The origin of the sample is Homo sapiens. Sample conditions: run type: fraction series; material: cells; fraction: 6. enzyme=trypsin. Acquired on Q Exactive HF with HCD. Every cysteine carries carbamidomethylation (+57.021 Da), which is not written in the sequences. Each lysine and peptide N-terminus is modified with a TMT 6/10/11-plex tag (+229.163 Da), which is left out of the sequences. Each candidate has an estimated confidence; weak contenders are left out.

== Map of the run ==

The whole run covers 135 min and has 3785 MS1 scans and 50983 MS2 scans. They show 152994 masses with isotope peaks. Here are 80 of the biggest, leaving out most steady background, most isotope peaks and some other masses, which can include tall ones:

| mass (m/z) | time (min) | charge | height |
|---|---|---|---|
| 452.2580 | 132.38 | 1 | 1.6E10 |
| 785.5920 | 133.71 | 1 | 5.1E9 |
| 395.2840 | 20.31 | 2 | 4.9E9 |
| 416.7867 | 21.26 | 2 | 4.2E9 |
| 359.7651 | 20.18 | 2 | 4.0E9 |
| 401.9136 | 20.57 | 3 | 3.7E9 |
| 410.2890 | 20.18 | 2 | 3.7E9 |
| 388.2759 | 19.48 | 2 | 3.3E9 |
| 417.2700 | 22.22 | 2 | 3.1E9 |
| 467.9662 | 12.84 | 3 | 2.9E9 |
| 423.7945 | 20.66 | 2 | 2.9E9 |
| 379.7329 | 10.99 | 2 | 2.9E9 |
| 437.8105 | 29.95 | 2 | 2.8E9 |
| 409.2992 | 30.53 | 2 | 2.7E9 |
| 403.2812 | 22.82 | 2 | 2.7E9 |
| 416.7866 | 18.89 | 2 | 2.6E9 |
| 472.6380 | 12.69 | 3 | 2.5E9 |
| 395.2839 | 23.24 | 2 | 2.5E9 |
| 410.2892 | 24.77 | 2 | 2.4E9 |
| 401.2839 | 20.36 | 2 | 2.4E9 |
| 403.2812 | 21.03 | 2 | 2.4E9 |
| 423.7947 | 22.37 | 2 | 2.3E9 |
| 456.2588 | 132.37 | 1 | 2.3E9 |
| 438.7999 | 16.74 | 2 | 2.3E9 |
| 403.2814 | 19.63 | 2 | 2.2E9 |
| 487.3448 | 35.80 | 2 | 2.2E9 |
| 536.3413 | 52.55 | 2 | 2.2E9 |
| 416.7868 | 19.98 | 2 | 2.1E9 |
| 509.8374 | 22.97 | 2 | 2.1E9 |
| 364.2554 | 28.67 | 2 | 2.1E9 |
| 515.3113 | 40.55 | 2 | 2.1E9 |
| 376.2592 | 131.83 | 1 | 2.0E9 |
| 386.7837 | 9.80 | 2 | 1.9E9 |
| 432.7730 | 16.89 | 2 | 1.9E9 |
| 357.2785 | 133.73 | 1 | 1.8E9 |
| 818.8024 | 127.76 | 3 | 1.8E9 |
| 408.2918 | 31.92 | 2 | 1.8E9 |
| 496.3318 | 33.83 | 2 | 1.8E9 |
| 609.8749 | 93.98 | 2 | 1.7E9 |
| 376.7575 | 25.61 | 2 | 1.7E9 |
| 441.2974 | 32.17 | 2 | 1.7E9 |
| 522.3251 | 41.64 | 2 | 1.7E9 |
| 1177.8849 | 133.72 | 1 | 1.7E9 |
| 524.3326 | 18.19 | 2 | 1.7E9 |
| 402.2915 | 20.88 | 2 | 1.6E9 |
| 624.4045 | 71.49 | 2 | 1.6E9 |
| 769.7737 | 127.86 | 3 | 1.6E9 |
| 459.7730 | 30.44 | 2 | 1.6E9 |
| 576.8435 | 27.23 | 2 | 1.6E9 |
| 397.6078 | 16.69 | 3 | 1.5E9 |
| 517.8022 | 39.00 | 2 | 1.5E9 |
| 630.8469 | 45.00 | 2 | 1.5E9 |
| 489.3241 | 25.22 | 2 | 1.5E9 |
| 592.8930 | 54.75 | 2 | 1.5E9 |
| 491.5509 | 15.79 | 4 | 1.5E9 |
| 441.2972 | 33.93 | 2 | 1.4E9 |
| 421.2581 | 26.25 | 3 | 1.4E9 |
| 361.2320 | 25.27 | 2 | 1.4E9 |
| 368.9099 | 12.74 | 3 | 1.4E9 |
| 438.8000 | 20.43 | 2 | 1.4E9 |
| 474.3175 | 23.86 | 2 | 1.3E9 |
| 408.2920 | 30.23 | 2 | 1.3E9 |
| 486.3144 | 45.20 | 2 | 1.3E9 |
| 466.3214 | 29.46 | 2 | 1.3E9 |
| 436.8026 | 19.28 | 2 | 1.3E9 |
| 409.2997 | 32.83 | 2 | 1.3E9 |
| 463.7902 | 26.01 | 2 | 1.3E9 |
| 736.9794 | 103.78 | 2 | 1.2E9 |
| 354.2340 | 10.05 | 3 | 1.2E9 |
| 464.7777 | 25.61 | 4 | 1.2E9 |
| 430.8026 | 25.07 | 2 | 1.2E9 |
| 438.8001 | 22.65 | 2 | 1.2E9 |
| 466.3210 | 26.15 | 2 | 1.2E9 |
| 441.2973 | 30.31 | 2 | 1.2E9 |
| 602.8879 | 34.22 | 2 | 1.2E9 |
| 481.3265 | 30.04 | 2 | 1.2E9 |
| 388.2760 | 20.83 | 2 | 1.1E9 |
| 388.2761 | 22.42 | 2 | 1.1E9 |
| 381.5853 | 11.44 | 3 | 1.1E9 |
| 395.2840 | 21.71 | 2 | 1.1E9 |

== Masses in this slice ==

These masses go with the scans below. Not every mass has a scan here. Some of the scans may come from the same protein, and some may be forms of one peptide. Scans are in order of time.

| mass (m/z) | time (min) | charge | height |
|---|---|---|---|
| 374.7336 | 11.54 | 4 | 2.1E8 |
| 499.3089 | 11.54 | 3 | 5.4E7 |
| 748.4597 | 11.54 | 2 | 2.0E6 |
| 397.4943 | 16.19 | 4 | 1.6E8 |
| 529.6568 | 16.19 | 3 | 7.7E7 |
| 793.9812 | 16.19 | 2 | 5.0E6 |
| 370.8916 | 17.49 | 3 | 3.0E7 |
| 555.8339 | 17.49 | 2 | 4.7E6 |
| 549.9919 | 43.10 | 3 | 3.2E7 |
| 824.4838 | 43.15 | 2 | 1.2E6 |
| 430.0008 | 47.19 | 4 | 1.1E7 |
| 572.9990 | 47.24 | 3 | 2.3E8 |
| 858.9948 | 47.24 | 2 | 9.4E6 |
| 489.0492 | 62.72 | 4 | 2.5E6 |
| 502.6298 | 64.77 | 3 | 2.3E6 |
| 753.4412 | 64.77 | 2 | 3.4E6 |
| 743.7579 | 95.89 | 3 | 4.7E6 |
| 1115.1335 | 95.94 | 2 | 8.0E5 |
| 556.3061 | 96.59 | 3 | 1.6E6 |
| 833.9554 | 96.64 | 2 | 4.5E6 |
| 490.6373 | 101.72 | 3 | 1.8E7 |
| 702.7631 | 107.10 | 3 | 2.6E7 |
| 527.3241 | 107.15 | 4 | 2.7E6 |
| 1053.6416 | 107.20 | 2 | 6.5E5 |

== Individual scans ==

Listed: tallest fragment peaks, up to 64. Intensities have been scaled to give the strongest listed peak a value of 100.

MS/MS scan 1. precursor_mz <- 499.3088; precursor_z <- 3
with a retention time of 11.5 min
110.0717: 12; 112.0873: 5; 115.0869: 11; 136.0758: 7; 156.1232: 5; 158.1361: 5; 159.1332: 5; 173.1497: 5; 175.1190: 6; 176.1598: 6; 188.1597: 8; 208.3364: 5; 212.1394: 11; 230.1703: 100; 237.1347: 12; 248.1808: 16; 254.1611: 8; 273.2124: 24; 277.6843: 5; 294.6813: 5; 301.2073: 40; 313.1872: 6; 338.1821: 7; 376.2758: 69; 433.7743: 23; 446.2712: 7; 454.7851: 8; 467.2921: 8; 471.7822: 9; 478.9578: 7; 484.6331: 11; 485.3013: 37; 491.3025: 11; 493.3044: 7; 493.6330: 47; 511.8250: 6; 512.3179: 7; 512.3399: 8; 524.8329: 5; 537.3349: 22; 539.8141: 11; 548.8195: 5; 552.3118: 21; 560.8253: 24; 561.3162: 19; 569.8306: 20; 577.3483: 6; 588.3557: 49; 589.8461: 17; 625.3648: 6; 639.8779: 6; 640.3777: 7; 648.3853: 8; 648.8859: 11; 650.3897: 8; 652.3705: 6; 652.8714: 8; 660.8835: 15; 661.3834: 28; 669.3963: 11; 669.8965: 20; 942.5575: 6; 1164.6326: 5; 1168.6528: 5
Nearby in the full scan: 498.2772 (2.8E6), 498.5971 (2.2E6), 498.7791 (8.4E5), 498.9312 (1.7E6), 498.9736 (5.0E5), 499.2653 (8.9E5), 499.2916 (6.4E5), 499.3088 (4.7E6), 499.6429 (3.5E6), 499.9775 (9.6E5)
Peptide call: APRPTRPDK - 0.99
Protein: Large ribosomal subunit protein eL15 (RPL15, P61313)
Marked peaks: immonium R-NH3 = 112.09, intact tag = 230.17, a1+ = 273.21, b3++ = 277.68, y3++ = 294.68, b1+ = 301.21, y1+ = 376.28, b6-NH3++ = 446.27, b6++ = 454.79, y6++ = 471.78, y2+ = 491.30, precursor-H2O+++ = 493.30, precursor-NH3+++ = 493.63, b3-NH3+ = 537.33, b8-NH3++ = 552.31, b8++ = 560.83, y3+ = 588.36, y8-NH3++ = 589.85, y6+ = 942.56

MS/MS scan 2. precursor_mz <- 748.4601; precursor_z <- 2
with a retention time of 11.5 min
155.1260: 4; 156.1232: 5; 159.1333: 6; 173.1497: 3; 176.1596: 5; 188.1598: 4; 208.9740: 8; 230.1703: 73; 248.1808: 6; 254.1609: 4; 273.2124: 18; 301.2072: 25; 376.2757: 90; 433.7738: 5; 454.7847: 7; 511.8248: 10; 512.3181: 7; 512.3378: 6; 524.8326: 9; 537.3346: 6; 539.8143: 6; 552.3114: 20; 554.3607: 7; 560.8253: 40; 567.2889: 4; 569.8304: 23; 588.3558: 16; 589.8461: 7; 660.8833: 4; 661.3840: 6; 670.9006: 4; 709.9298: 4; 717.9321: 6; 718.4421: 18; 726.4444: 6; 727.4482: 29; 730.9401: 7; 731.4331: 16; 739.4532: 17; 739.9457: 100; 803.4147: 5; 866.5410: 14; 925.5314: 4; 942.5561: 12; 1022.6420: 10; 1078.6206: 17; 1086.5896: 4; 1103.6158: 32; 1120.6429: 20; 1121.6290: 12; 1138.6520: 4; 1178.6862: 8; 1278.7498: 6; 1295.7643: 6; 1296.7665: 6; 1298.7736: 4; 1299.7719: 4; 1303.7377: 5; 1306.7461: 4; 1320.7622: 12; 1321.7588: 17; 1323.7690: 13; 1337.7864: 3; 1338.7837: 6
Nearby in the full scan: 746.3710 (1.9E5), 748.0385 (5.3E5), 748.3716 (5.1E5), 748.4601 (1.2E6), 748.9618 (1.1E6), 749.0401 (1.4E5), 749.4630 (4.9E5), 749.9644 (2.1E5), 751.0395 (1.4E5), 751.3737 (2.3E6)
Same neutral mass as scan 1, in a different charge state and at about the same time. The peaks in common include that scan's b1+, b6++, b8++, y1+, y3+ and y6+.
Peptide call: APRPTRPDK - 0.85
Protein: Large ribosomal subunit protein eL15 (RPL15, P61313)
Marked peaks: intact tag = 230.17, PR internal = 254.16, a1+ = 273.21, b1+ = 301.21, y1+ = 376.28, b6++ = 454.78, b3-NH3+ = 537.33, b8-NH3++ = 552.31, b3+ = 554.36, b8++ = 560.83, PTRPD internal = 567.29, y3+ = 588.36, y8-NH3++ = 589.85, y4-H2O+ = 726.44, precursor-H2O++ = 739.45, precursor-NH3++ = 739.95, y6-NH3+ = 925.53, y6+ = 942.56, b8-NH3+ = 1103.62, b8+ = 1120.64, y8-NH3+ = 1178.69

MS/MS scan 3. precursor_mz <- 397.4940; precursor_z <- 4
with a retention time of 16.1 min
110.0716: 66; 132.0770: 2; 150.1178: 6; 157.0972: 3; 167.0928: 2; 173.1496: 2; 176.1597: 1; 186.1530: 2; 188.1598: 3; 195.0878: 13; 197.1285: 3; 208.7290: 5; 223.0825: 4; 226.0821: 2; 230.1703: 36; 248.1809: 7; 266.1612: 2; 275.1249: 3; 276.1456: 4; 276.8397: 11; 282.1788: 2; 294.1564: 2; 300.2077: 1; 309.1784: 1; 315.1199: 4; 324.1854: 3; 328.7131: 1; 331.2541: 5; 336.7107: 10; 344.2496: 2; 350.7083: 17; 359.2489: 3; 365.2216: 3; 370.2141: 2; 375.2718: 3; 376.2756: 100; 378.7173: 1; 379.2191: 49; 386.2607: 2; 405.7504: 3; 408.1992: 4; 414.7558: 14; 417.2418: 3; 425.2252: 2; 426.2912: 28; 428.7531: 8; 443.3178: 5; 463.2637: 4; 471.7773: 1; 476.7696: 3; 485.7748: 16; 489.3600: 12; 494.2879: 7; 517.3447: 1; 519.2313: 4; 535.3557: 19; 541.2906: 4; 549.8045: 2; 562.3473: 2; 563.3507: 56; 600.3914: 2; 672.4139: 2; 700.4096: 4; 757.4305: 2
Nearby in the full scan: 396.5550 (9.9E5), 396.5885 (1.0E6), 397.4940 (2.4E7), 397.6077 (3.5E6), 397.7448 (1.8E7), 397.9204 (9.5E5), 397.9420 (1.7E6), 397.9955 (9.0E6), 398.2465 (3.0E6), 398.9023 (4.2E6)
Peptide call: PVHHGVNQLK - 0.99
Protein: Large ribosomal subunit protein eL15 (RPL15, P61313)
Marked peaks: immonium H = 110.07, GV internal = 157.10, HG-CO internal = 167.09, HG internal = 195.09, intact tag = 230.17, HH internal = 275.12, b3++ = 282.18, HGV internal = 294.16, b7+++ = 324.19, b4++ = 350.71, y1-NH3+ = 359.25, b5-H2O++ = 370.21, y1+ = 376.28, b5++ = 379.22, HGVN internal = 408.20, b2+ = 426.29, b6++ = 428.75, b7-H2O++ = 476.77, b7++ = 485.77, y2+ = 489.36, a3+ = 535.36, b8-NH3++ = 541.29, b8++ = 549.80, b3+ = 563.35, y3-NH3+ = 600.39, a4+ = 672.41, b4+ = 700.41, b5+ = 757.43

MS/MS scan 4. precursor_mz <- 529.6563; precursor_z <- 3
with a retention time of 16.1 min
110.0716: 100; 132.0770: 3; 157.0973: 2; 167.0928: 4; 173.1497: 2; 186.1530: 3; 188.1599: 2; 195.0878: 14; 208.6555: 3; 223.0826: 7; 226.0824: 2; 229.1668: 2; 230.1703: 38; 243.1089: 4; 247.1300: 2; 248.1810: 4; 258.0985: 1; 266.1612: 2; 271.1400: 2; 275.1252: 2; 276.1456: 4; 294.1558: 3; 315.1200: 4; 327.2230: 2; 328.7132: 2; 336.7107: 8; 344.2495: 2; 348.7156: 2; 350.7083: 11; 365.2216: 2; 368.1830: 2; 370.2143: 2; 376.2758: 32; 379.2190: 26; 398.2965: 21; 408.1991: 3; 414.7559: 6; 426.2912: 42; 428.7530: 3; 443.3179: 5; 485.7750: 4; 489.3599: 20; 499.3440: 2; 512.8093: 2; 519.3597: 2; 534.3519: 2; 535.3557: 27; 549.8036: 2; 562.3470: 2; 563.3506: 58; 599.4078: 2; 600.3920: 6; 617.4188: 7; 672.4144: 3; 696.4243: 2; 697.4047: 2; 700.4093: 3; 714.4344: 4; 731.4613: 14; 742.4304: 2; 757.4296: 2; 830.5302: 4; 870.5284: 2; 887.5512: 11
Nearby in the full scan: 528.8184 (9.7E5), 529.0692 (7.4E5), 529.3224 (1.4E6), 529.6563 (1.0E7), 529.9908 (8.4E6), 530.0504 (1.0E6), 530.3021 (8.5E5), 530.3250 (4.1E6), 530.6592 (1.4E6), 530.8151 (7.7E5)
Same neutral mass as scan 3, in a different charge state and at about the same time. The peaks in common include scan 3's b4++, b5+, b5++, b6++, b7++, b8++, y1+ and y2+.
Peptide call: PVHHGVNQLK - 0.99
Protein: Large ribosomal subunit protein eL15 (RPL15, P61313)
Marked peaks: immonium H = 110.07, GV internal = 157.10, HG-CO internal = 167.09, HG internal = 195.09, intact tag = 230.17, NQ internal = 243.11, HH-CO internal = 247.13, GVN internal = 271.14, HH internal = 275.13, HGV internal = 294.16, b1+ = 327.22, b4++ = 350.71, b5-H2O++ = 370.21, y1+ = 376.28, b5++ = 379.22, a2+ = 398.30, HGVN internal = 408.20, b2+ = 426.29, b6++ = 428.75, b7++ = 485.78, y2+ = 489.36, y7++ = 512.81, a3+ = 535.36, b8++ = 549.80, b3+ = 563.35, y3-H2O+ = 599.41, y3-NH3+ = 600.39, y3+ = 617.42, a4+ = 672.41, b4+ = 700.41, y4-NH3+ = 714.43, y4+ = 731.46, b5+ = 757.43, y5+ = 830.53, y6-NH3+ = 870.53, y6+ = 887.55

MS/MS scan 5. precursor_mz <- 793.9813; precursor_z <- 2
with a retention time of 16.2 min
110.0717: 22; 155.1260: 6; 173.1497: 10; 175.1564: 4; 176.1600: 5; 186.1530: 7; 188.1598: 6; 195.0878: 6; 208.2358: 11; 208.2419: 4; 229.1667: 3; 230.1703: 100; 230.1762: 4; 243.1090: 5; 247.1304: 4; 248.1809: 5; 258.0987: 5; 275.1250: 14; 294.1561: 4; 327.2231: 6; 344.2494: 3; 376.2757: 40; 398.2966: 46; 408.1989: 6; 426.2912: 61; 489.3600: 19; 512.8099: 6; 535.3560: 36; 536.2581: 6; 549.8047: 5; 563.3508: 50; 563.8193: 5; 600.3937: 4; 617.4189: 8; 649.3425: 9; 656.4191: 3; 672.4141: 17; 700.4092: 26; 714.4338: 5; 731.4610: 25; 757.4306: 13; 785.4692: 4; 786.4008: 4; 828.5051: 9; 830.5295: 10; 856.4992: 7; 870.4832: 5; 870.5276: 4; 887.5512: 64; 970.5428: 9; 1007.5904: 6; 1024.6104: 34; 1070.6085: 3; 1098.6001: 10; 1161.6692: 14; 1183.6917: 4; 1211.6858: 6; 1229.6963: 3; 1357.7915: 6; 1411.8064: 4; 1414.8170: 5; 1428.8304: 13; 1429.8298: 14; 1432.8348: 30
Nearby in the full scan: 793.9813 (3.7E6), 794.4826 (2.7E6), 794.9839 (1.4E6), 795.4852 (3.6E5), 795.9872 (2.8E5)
Same neutral mass as scan 4, at another charge and at about the same time. The peaks in common include scan 4's b8++, y1+, y2+, y3+, y4+, y5+, y6+ and y7++.
Peptide call: PVHHGVNQLK - 0.99
Protein: Large ribosomal subunit protein eL15 (RPL15, P61313)
Marked peaks: immonium H = 110.07, HG internal = 195.09, intact tag = 230.17, NQ internal = 243.11, HH-CO internal = 247.13, HH internal = 275.13, HGV internal = 294.16, b1+ = 327.22, y1+ = 376.28, a2+ = 398.30, HGVN internal = 408.20, b2+ = 426.29, y2+ = 489.36, y7++ = 512.81, a3+ = 535.36, b8++ = 549.80, b3+ = 563.35, y3-NH3+ = 600.39, y3+ = 617.42, a4+ = 672.41, b4+ = 700.41, y4-NH3+ = 714.43, y4+ = 731.46, b5+ = 757.43, precursor-NH3++ = 785.47, a6+ = 828.51, y5+ = 830.53, b6+ = 856.50, y6-NH3+ = 870.53, y6+ = 887.55, b7+ = 970.54, y7-NH3+ = 1007.59, y7+ = 1024.61, a8+ = 1070.61, b8+ = 1098.60, y8+ = 1161.67, a9+ = 1183.69, b9+ = 1211.69

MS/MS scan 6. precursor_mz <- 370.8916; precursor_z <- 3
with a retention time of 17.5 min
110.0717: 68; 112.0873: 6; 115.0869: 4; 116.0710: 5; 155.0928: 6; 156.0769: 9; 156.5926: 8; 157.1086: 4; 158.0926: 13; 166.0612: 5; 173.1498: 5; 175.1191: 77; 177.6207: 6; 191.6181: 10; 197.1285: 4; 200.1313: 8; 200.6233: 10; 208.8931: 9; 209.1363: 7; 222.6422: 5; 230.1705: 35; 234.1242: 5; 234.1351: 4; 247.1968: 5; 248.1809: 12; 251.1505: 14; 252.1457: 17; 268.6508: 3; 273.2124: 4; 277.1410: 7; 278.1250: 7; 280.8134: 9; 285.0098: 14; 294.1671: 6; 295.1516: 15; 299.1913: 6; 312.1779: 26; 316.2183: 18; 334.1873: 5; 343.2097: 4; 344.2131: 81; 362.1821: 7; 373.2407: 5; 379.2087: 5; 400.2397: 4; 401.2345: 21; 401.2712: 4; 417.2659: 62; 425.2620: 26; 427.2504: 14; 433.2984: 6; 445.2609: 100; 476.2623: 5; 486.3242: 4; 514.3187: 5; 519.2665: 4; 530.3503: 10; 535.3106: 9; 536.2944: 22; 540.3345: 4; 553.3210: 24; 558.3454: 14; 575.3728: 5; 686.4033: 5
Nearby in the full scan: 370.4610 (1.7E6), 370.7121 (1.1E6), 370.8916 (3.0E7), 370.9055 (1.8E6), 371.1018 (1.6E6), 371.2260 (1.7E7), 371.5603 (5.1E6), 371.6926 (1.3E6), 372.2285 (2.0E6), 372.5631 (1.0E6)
Peptide call: NTLQLHR - 0.99
Protein: Large ribosomal subunit protein eL15 (RPL15, P61313)
Marked peaks: immonium H = 110.07, immonium R-NH3 = 112.09, y2++ = 156.59, y1-H2O+ = 157.11, y1-NH3+ = 158.09, y1+ = 175.12, intact tag = 230.17, LH internal = 251.15, y4-NH3++ = 268.65, y2-H2O+ = 294.17, y2-NH3+ = 295.15, y2+ = 312.18, a1+ = 316.22, b1+ = 344.21, QLH internal = 379.21, a2+ = 417.27, y3+ = 425.26, b2-H2O+ = 427.25, b2+ = 445.26, a3+ = 530.35, y4-H2O+ = 535.31, y4-NH3+ = 536.29, b3-H2O+ = 540.33, y4+ = 553.32, b3+ = 558.35, b4+ = 686.40

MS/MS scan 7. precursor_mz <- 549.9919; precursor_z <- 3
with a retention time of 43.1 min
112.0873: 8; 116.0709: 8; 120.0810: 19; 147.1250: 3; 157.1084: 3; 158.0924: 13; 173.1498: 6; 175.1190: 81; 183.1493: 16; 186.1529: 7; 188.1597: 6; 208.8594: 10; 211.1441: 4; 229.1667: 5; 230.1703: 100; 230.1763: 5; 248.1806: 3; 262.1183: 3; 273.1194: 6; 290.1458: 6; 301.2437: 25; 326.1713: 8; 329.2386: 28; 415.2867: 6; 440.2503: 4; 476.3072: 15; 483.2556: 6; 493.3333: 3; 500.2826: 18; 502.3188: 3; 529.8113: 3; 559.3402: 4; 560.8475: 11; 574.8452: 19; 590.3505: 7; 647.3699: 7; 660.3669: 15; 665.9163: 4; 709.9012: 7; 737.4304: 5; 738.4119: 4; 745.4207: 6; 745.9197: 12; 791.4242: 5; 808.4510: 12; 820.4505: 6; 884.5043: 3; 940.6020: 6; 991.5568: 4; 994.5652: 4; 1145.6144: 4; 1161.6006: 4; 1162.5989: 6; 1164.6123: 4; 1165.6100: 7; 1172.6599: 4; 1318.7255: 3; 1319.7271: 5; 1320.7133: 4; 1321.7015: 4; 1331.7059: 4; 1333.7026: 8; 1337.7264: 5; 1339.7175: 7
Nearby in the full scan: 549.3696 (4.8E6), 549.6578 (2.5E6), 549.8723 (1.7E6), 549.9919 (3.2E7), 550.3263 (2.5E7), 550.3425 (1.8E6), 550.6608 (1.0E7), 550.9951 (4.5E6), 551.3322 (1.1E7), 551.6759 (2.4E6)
Peptide call: VFNGSGKPIDR - 0.99
Protein: V-type proton ATPase subunit B, brain isoform (ATP6V1B2, P21281)
Marked peaks: immonium R-NH3 = 112.09, immonium F = 120.08, y1-H2O+ = 157.11, y1-NH3+ = 158.09, y1+ = 175.12, PI-CO internal = 183.15, PI internal = 211.14, intact tag = 230.17, FN internal = 262.12, y2-NH3+ = 273.12, y2+ = 290.15, a1+ = 301.24, PID internal = 326.17, b1+ = 329.24, GK internal = 415.29, b2+ = 476.31, y4-NH3+ = 483.26, y4+ = 500.28, SGK internal = 502.32, y8++ = 529.81, GSGK internal = 559.34, b7++ = 574.85, b3+ = 590.35, b4+ = 647.37, y10++ = 660.37, b10++ = 737.43, b6+ = 791.42, y9+ = 1172.66, y10+ = 1319.73

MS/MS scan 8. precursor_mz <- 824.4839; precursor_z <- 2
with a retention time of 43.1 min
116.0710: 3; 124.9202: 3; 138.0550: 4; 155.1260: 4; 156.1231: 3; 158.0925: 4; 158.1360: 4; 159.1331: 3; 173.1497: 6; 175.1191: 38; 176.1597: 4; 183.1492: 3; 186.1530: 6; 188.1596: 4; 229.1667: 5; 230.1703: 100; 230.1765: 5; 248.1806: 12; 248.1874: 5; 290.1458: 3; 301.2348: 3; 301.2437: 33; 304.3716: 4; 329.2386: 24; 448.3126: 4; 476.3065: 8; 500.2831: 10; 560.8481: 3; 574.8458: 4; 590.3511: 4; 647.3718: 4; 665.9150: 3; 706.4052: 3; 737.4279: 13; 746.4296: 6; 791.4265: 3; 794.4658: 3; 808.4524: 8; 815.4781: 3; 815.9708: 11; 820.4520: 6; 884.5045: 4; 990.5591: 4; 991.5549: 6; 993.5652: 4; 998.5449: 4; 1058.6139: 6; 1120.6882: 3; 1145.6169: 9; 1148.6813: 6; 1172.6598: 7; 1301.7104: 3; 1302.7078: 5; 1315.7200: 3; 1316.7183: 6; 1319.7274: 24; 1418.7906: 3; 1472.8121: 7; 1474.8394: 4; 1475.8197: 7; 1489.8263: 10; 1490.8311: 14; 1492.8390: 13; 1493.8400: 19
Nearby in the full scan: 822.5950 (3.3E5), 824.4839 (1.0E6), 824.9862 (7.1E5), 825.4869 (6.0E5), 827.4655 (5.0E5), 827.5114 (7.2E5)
The same neutral mass as scan 7, in a different charge state and at about the same time. Recurring here: that scan's b6+, b7++, b10++, y1+, y2+, y4+, y9+ and y10+.
Peptide call: VFNGSGKPIDR - 0.99
Protein: V-type proton ATPase subunit B, brain isoform (ATP6V1B2, P21281)
Marked peaks: y1-NH3+ = 158.09, y1+ = 175.12, intact tag = 230.17, y2+ = 290.15, a1+ = 301.24, b1+ = 329.24, a2+ = 448.31, b2+ = 476.31, y4+ = 500.28, b7++ = 574.85, b3+ = 590.35, b4+ = 647.37, b10++ = 737.43, b6+ = 791.43, precursor-H2O++ = 815.48, precursor-NH3++ = 815.97, y8+ = 1058.61, a7+ = 1120.69, b7+ = 1148.68, y9+ = 1172.66, y10-H2O+ = 1301.71, y10-NH3+ = 1302.71, y10+ = 1319.73

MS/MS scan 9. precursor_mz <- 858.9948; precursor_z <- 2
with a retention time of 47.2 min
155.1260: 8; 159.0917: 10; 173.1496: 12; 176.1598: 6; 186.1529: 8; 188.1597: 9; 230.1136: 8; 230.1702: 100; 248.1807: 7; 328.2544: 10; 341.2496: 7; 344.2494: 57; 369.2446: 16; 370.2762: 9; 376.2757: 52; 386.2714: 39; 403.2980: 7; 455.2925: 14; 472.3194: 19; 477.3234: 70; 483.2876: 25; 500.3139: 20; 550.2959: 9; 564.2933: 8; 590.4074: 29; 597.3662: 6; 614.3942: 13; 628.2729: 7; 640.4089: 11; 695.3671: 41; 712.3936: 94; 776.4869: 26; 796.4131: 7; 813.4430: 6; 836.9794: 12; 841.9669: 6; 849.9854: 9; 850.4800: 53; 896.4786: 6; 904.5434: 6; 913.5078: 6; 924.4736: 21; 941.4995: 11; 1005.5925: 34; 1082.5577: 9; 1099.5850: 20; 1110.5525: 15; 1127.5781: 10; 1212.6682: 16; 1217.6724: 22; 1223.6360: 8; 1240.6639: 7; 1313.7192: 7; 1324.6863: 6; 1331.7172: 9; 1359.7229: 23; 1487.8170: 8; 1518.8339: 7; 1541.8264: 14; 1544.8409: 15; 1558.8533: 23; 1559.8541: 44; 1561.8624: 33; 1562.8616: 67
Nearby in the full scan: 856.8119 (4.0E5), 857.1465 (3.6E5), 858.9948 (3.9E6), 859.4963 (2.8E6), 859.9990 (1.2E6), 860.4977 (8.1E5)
Peptide call: RNPDTQWITK - 0.99
Protein: Large ribosomal subunit protein eL15 (RPL15, P61313)
Marked peaks: immonium W = 159.09, TQ internal = 230.11, intact tag = 230.17, y1+ = 376.28, b1+ = 386.27, a2+ = 472.32, y2+ = 477.32, b2-NH3+ = 483.29, b2+ = 500.31, b7++ = 564.29, y3+ = 590.41, b3+ = 597.37, PDTQW internal = 628.27, b4-NH3+ = 695.37, b4+ = 712.39, y4+ = 776.49, b5-NH3+ = 796.41, b5+ = 813.44, precursor-H2O++ = 849.99, precursor-NH3++ = 850.48, y5+ = 904.54, a6+ = 913.51, b6-NH3+ = 924.47, b6+ = 941.50, y6+ = 1005.59, a7+ = 1099.59, b7-NH3+ = 1110.55, b7+ = 1127.58, a8+ = 1212.67, y8+ = 1217.67, b8-NH3+ = 1223.64, b8+ = 1240.66, b9-NH3+ = 1324.69, y9+ = 1331.72

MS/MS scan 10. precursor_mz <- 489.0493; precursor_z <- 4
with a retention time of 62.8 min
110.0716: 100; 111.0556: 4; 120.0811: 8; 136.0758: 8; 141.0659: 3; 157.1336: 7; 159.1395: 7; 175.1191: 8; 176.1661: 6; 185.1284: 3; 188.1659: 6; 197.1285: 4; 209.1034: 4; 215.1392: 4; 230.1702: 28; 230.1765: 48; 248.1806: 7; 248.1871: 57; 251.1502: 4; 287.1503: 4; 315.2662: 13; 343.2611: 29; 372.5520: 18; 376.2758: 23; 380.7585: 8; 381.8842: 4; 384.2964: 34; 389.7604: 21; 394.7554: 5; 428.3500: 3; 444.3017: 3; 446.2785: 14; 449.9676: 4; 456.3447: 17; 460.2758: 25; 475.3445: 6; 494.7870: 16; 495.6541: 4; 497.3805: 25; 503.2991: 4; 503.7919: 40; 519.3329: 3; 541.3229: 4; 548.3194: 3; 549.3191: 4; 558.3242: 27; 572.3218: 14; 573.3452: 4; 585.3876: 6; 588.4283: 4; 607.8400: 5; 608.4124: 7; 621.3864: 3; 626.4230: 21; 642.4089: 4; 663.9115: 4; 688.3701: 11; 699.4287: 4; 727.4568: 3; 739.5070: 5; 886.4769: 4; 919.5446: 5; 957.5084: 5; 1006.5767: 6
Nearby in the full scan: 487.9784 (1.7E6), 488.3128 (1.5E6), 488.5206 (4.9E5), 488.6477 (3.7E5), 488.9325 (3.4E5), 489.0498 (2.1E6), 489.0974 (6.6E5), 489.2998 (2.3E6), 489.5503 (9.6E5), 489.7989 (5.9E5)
Peptide call: not identified

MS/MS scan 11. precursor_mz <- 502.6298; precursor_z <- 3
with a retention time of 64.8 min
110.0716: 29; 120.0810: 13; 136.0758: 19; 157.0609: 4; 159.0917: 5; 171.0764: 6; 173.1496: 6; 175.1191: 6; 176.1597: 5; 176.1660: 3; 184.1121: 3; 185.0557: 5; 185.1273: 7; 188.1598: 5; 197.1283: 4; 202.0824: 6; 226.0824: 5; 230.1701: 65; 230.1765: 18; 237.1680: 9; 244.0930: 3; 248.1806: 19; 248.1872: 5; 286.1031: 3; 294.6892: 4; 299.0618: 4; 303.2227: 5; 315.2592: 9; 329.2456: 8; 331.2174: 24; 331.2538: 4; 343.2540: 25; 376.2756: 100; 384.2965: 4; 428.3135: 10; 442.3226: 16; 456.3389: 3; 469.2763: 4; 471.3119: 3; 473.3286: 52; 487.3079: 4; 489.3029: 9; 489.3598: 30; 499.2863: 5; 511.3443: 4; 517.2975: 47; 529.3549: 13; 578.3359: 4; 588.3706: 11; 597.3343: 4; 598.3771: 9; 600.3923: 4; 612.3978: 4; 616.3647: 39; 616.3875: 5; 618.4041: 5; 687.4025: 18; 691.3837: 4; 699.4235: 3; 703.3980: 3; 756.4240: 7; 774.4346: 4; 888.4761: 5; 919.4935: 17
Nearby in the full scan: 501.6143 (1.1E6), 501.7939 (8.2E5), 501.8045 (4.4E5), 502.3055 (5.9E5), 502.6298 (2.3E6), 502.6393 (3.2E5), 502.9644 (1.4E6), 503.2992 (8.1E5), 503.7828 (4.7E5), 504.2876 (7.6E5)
Peptide call: TWVASNEIK - 0.99
Protein: CCR4-NOT transcription complex subunit 3 (CNOT3, O75175)
Marked peaks: immonium W = 159.09, SN internal = 202.08, NE-H2O internal = 226.08, intact tag = 230.17, NE internal = 244.09, a1+ = 303.22, b1+ = 331.22, y1+ = 376.28, a2+ = 489.30, y2+ = 489.36, b2-H2O+ = 499.29, b2+ = 517.30, a3+ = 588.37, y3-H2O+ = 600.39, b3+ = 616.36, y3+ = 618.40, b4+ = 687.40, b5-H2O+ = 756.42, b5+ = 774.43, b6+ = 888.48

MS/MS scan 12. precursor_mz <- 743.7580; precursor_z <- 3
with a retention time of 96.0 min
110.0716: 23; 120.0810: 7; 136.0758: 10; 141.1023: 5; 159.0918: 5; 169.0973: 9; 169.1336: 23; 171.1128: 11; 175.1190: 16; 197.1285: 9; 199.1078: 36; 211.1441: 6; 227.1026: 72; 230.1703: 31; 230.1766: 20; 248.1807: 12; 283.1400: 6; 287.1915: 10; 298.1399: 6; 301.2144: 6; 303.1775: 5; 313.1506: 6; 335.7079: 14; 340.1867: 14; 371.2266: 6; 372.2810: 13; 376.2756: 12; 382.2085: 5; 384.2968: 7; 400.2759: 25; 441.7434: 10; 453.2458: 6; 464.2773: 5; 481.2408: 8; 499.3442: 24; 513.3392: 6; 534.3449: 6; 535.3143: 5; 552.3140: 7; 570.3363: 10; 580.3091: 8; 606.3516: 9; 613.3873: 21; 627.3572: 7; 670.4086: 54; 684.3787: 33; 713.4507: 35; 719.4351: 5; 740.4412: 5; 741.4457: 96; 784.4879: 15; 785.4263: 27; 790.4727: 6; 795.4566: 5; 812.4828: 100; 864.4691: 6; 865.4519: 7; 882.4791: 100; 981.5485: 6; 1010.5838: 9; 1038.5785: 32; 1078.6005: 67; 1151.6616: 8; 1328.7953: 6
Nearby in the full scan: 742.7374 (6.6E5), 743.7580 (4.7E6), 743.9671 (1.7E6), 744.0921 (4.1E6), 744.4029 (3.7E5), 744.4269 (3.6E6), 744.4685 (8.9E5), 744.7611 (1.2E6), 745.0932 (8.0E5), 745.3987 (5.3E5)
Peptide call: GIVNGAAPELPVPTGGPAVGAR - 0.99
Protein: V-type proton ATPase subunit B, brain isoform (ATP6V1B2, P21281)
Marked peaks: AP-CO internal = 141.10, AP internal = 169.10, PV-CO internal = 169.13, AV internal = 171.11, y1+ = 175.12, PV internal = 197.13, PT internal = 199.11, LP internal = 211.14, PE internal = 227.10, intact tag = 230.17, GGPA internal = 283.14, b1+ = 287.19, APE internal = 298.14, y3+ = 303.18, PTGG internal = 313.15, PEL internal = 340.19, a2+ = 372.28, b2+ = 400.28, y10++ = 441.74, PTGGPA internal = 481.24, b3+ = 499.34, y6+ = 570.34, b4+ = 613.39, y7+ = 627.36, b5+ = 670.41, y8+ = 684.38, a6+ = 713.45, b6+ = 741.45, a7+ = 784.49, y9+ = 785.43, b7-NH3+ = 795.46, b7+ = 812.48, y10-H2O+ = 864.47, y10-NH3+ = 865.45, y10+ = 882.48, y11+ = 981.55, a9+ = 1010.58, b9+ = 1038.58, y12+ = 1078.60, b10+ = 1151.66

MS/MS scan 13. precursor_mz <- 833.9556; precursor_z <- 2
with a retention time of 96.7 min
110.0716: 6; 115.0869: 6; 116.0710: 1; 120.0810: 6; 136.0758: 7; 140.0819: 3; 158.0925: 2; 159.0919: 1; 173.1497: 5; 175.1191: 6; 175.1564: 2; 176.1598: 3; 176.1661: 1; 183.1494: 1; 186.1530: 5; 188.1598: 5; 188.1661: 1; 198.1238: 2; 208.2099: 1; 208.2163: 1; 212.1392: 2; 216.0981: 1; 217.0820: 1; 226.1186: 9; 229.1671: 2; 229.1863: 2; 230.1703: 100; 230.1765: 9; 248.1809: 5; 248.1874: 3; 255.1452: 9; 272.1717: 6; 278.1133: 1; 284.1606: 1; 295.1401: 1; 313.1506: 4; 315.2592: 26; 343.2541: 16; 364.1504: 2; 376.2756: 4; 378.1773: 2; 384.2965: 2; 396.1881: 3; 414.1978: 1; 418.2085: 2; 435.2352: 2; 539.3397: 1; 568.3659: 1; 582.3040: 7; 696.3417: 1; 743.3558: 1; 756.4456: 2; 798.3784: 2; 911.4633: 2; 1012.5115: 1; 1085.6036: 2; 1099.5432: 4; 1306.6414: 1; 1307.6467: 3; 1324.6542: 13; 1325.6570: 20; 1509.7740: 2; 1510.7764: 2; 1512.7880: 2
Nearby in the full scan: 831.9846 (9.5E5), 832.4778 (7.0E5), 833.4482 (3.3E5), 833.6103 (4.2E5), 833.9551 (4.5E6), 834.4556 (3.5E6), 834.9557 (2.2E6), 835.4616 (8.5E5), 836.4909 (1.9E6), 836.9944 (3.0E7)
Peptide call: IPQSTLSEFYPR - 0.99
Protein: V-type proton ATPase subunit B, brain isoform (ATP6V1B2, P21281)
Marked peaks: immonium F = 120.08, immonium Y = 136.08, y1-NH3+ = 158.09, y1+ = 175.12, intact tag = 230.17, y2-NH3+ = 255.15, y2+ = 272.17, PQS-H2O internal = 295.14, PQS internal = 313.15, a1+ = 315.26, b1+ = 343.25, SEF internal = 364.15, PQST internal = 414.20, y3-NH3+ = 418.21, y3+ = 435.24, b3+ = 568.37, y4+ = 582.30, b5+ = 756.45, y6+ = 798.38, y7+ = 911.46, y8+ = 1012.51, b8+ = 1085.60, y9+ = 1099.54, y11-H2O+ = 1306.64, y11+ = 1324.65, y11+ isotope = 1325.66

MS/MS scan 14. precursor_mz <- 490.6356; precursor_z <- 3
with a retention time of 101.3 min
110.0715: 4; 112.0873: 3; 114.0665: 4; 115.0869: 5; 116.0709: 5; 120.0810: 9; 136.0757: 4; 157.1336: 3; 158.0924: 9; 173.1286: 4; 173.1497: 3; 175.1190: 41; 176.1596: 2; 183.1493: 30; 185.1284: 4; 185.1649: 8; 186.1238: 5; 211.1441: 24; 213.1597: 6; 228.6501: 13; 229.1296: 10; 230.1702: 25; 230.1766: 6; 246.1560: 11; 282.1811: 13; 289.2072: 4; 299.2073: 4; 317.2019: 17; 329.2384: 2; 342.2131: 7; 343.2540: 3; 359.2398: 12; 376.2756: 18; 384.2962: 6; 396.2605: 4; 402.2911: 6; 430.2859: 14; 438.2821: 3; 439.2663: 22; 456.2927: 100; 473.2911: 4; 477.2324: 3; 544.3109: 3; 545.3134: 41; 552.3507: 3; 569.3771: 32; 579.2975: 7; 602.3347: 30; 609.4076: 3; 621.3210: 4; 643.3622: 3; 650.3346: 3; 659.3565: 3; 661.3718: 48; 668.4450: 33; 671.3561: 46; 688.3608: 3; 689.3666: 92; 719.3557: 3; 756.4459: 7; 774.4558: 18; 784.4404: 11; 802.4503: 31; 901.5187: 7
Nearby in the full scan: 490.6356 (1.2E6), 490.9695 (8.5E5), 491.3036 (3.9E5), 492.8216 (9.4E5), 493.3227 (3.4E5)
Peptide call: SIDGSIVLPLAR - 0.99
Protein: Endoplasmic reticulum transmembrane helix translocase (ATP13A1, Q9HD20)
Marked peaks: immonium R-NH3 = 112.09, LA-CO internal = 157.13, y1-NH3+ = 158.09, y1+ = 175.12, LP-CO internal = 183.15, LA internal = 185.13, IV-CO internal = 185.16, LP internal = 211.14, IV internal = 213.16, y4++ = 228.65, y2-NH3+ = 229.13, intact tag = 230.17, y2+ = 246.16, PLA internal = 282.18, a1+ = 289.21, b1+ = 317.20, y3-NH3+ = 342.21, y3+ = 359.24, a2+ = 402.29, b2+ = 430.29, y4-H2O+ = 438.28, y4-NH3+ = 439.27, y4+ = 456.29, b3+ = 545.31, y5-NH3+ = 552.35, y5+ = 569.38, b4+ = 602.33, a5+ = 661.37, y6+ = 668.45, b5-H2O+ = 671.36, b5+ = 689.37, a6+ = 774.46, b6-H2O+ = 784.44, b6+ = 802.45, b7+ = 901.52

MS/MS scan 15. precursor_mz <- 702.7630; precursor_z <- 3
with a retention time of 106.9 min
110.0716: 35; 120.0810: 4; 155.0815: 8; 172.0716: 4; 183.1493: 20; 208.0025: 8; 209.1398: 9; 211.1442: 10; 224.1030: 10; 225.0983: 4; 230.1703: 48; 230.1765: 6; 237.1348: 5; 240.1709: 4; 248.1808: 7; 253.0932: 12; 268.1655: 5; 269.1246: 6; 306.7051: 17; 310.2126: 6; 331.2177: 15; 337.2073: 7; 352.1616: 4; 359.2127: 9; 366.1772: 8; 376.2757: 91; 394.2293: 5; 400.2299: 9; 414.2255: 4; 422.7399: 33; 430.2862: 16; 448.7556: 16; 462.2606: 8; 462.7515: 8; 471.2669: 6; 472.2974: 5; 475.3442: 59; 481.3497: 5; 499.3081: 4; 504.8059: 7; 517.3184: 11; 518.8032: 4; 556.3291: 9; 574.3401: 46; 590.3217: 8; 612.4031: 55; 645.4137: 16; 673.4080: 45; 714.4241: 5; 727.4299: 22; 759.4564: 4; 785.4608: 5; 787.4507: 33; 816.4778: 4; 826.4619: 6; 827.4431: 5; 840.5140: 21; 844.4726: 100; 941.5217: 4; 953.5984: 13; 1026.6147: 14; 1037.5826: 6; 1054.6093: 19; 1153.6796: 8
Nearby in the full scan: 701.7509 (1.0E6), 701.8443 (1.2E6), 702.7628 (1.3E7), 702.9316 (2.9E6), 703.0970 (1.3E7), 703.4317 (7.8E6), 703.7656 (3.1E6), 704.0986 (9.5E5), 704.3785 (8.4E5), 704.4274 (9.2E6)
Peptide call: TVSGVNGPLVILDHVK - 0.99
Protein: V-type proton ATPase subunit B, brain isoform (ATP6V1B2, P21281)
Marked peaks: immonium H = 110.07, GP internal = 155.08, NG internal = 172.07, PL-CO internal = 183.15, HV-CO internal = 209.14, PL internal = 211.14, DH-CO internal = 225.10, intact tag = 230.17, HV internal = 237.13, DH internal = 253.09, GPL internal = 268.17, NGP internal = 269.12, y3++ = 306.71, PLV internal = 310.21, b1+ = 331.22, DHV internal = 352.16, LDH internal = 366.18, y1+ = 376.28, b2+ = 430.29, y2+ = 475.34, b3-H2O+ = 499.31, b3+ = 517.32, b4-H2O+ = 556.33, b4+ = 574.34, y3+ = 612.40, a5+ = 645.41, b5+ = 673.41, y4+ = 727.43, a6+ = 759.46, b6+ = 787.45, a7+ = 816.48, b7-H2O+ = 826.46, b7-NH3+ = 827.44, y5+ = 840.51, b7+ = 844.47, b8+ = 941.52, y6+ = 953.60, a9+ = 1026.61, b9-NH3+ = 1037.58, b9+ = 1054.61, b10+ = 1153.68

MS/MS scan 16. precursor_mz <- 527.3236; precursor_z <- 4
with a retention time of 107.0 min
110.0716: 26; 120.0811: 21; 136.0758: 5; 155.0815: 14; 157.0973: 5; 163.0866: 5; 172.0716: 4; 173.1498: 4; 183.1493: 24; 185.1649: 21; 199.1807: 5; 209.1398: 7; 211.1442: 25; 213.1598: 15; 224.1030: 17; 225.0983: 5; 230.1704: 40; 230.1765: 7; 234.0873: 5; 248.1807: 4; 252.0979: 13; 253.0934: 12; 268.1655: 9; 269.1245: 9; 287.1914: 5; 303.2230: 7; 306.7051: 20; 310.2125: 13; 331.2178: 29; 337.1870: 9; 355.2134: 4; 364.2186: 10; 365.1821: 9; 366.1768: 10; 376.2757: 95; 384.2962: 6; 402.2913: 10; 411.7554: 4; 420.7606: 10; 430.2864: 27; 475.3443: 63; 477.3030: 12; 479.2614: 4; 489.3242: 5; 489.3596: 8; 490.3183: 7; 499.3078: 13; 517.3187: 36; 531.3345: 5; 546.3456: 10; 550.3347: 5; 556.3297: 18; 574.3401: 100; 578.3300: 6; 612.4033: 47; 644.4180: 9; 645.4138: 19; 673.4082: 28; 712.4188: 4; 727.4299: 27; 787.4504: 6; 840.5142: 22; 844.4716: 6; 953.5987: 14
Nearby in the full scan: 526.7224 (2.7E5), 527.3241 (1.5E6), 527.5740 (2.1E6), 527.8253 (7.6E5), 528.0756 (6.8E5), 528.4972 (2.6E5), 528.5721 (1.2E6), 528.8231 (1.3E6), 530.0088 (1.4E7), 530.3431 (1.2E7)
Same neutral mass as scan 15, at another charge and at about the same time. Recurring here: that scan's b7+, y1+, y2+, y3+, y3++, y4+, y5+ and y6+.
Peptide call: TVSGVNGPLVILDHVK - 0.99
Protein: V-type proton ATPase subunit B, brain isoform (ATP6V1B2, P21281)
Marked peaks: immonium H = 110.07, GP internal = 155.08, GV internal = 157.10, NG internal = 172.07, PL-CO internal = 183.15, LV-CO internal = 185.16, PL internal = 211.14, LV internal = 213.16, DH-CO internal = 225.10, intact tag = 230.17, DH internal = 253.09, GPL internal = 268.17, NGP internal = 269.12, a1+ = 303.22, y3++ = 306.71, PLV internal = 310.21, b1+ = 331.22, y4-H2O++ = 355.21, y4++ = 364.22, LDH internal = 366.18, y1+ = 376.28, a2+ = 402.29, y5-H2O++ = 411.76, y5++ = 420.76, b2+ = 430.29, y2+ = 475.34, y6++ = 477.30, ILDH internal = 479.26, a3+ = 489.32, b3-H2O+ = 499.31, b3+ = 517.32, a4+ = 546.35, b4-H2O+ = 556.33, b4+ = 574.34, y3+ = 612.40, a5+ = 645.41, b5+ = 673.41, y4+ = 727.43, b6+ = 787.45, y5+ = 840.51, b7+ = 844.47, y6+ = 953.60

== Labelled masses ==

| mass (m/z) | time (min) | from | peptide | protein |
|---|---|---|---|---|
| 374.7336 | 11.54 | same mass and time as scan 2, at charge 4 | APRPTRPDK | RPL15 |
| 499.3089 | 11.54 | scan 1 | APRPTRPDK | RPL15 |
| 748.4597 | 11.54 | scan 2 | APRPTRPDK | RPL15 |
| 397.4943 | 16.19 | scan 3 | PVHHGVNQLK | RPL15 |
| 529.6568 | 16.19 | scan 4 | PVHHGVNQLK | RPL15 |
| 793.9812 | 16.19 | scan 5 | PVHHGVNQLK | RPL15 |
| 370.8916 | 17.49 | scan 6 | NTLQLHR | RPL15 |
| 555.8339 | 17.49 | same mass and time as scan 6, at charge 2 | NTLQLHR | RPL15 |
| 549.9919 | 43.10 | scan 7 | VFNGSGKPIDR | ATP6V1B2 |
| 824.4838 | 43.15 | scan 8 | VFNGSGKPIDR | ATP6V1B2 |
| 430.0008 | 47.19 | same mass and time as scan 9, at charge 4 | RNPDTQWITK | RPL15 |
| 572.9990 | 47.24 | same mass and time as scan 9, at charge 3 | RNPDTQWITK | RPL15 |
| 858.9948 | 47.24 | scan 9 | RNPDTQWITK | RPL15 |
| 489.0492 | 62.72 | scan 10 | no label | - |
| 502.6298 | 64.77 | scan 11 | TWVASNEIK | CNOT3 |
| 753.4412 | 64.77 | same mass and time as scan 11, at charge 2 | TWVASNEIK | CNOT3 |
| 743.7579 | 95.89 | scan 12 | GIVNGAAPELPVPTGGPAVGAR | ATP6V1B2 |
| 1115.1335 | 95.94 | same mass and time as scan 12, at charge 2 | GIVNGAAPELPVPTGGPAVGAR | ATP6V1B2 |
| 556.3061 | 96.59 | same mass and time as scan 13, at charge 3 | IPQSTLSEFYPR | ATP6V1B2 |
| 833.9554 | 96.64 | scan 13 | IPQSTLSEFYPR | ATP6V1B2 |
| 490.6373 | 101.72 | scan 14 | SIDGSIVLPLAR | ATP13A1 |
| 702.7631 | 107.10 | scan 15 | TVSGVNGPLVILDHVK | ATP6V1B2 |
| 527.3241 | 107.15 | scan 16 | TVSGVNGPLVILDHVK | ATP6V1B2 |
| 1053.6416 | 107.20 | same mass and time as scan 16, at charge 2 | TVSGVNGPLVILDHVK | ATP6V1B2 |

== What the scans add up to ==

- Scans 1, 2, 3, 4, 5, 6 and 9: 4 peptides of Large ribosomal subunit protein eL15 (RPL15, P61313). These scans cover residues 39-47, 84-93, 144-153 and 196-202 of its 204 residues.
- Scans 7, 8, 12, 13, 15 and 16: 4 peptides of V-type proton ATPase subunit B, brain isoform (ATP6V1B2, P21281). These scans cover residues 8-29, 49-64, 131-141 and 495-506 of its 511 residues.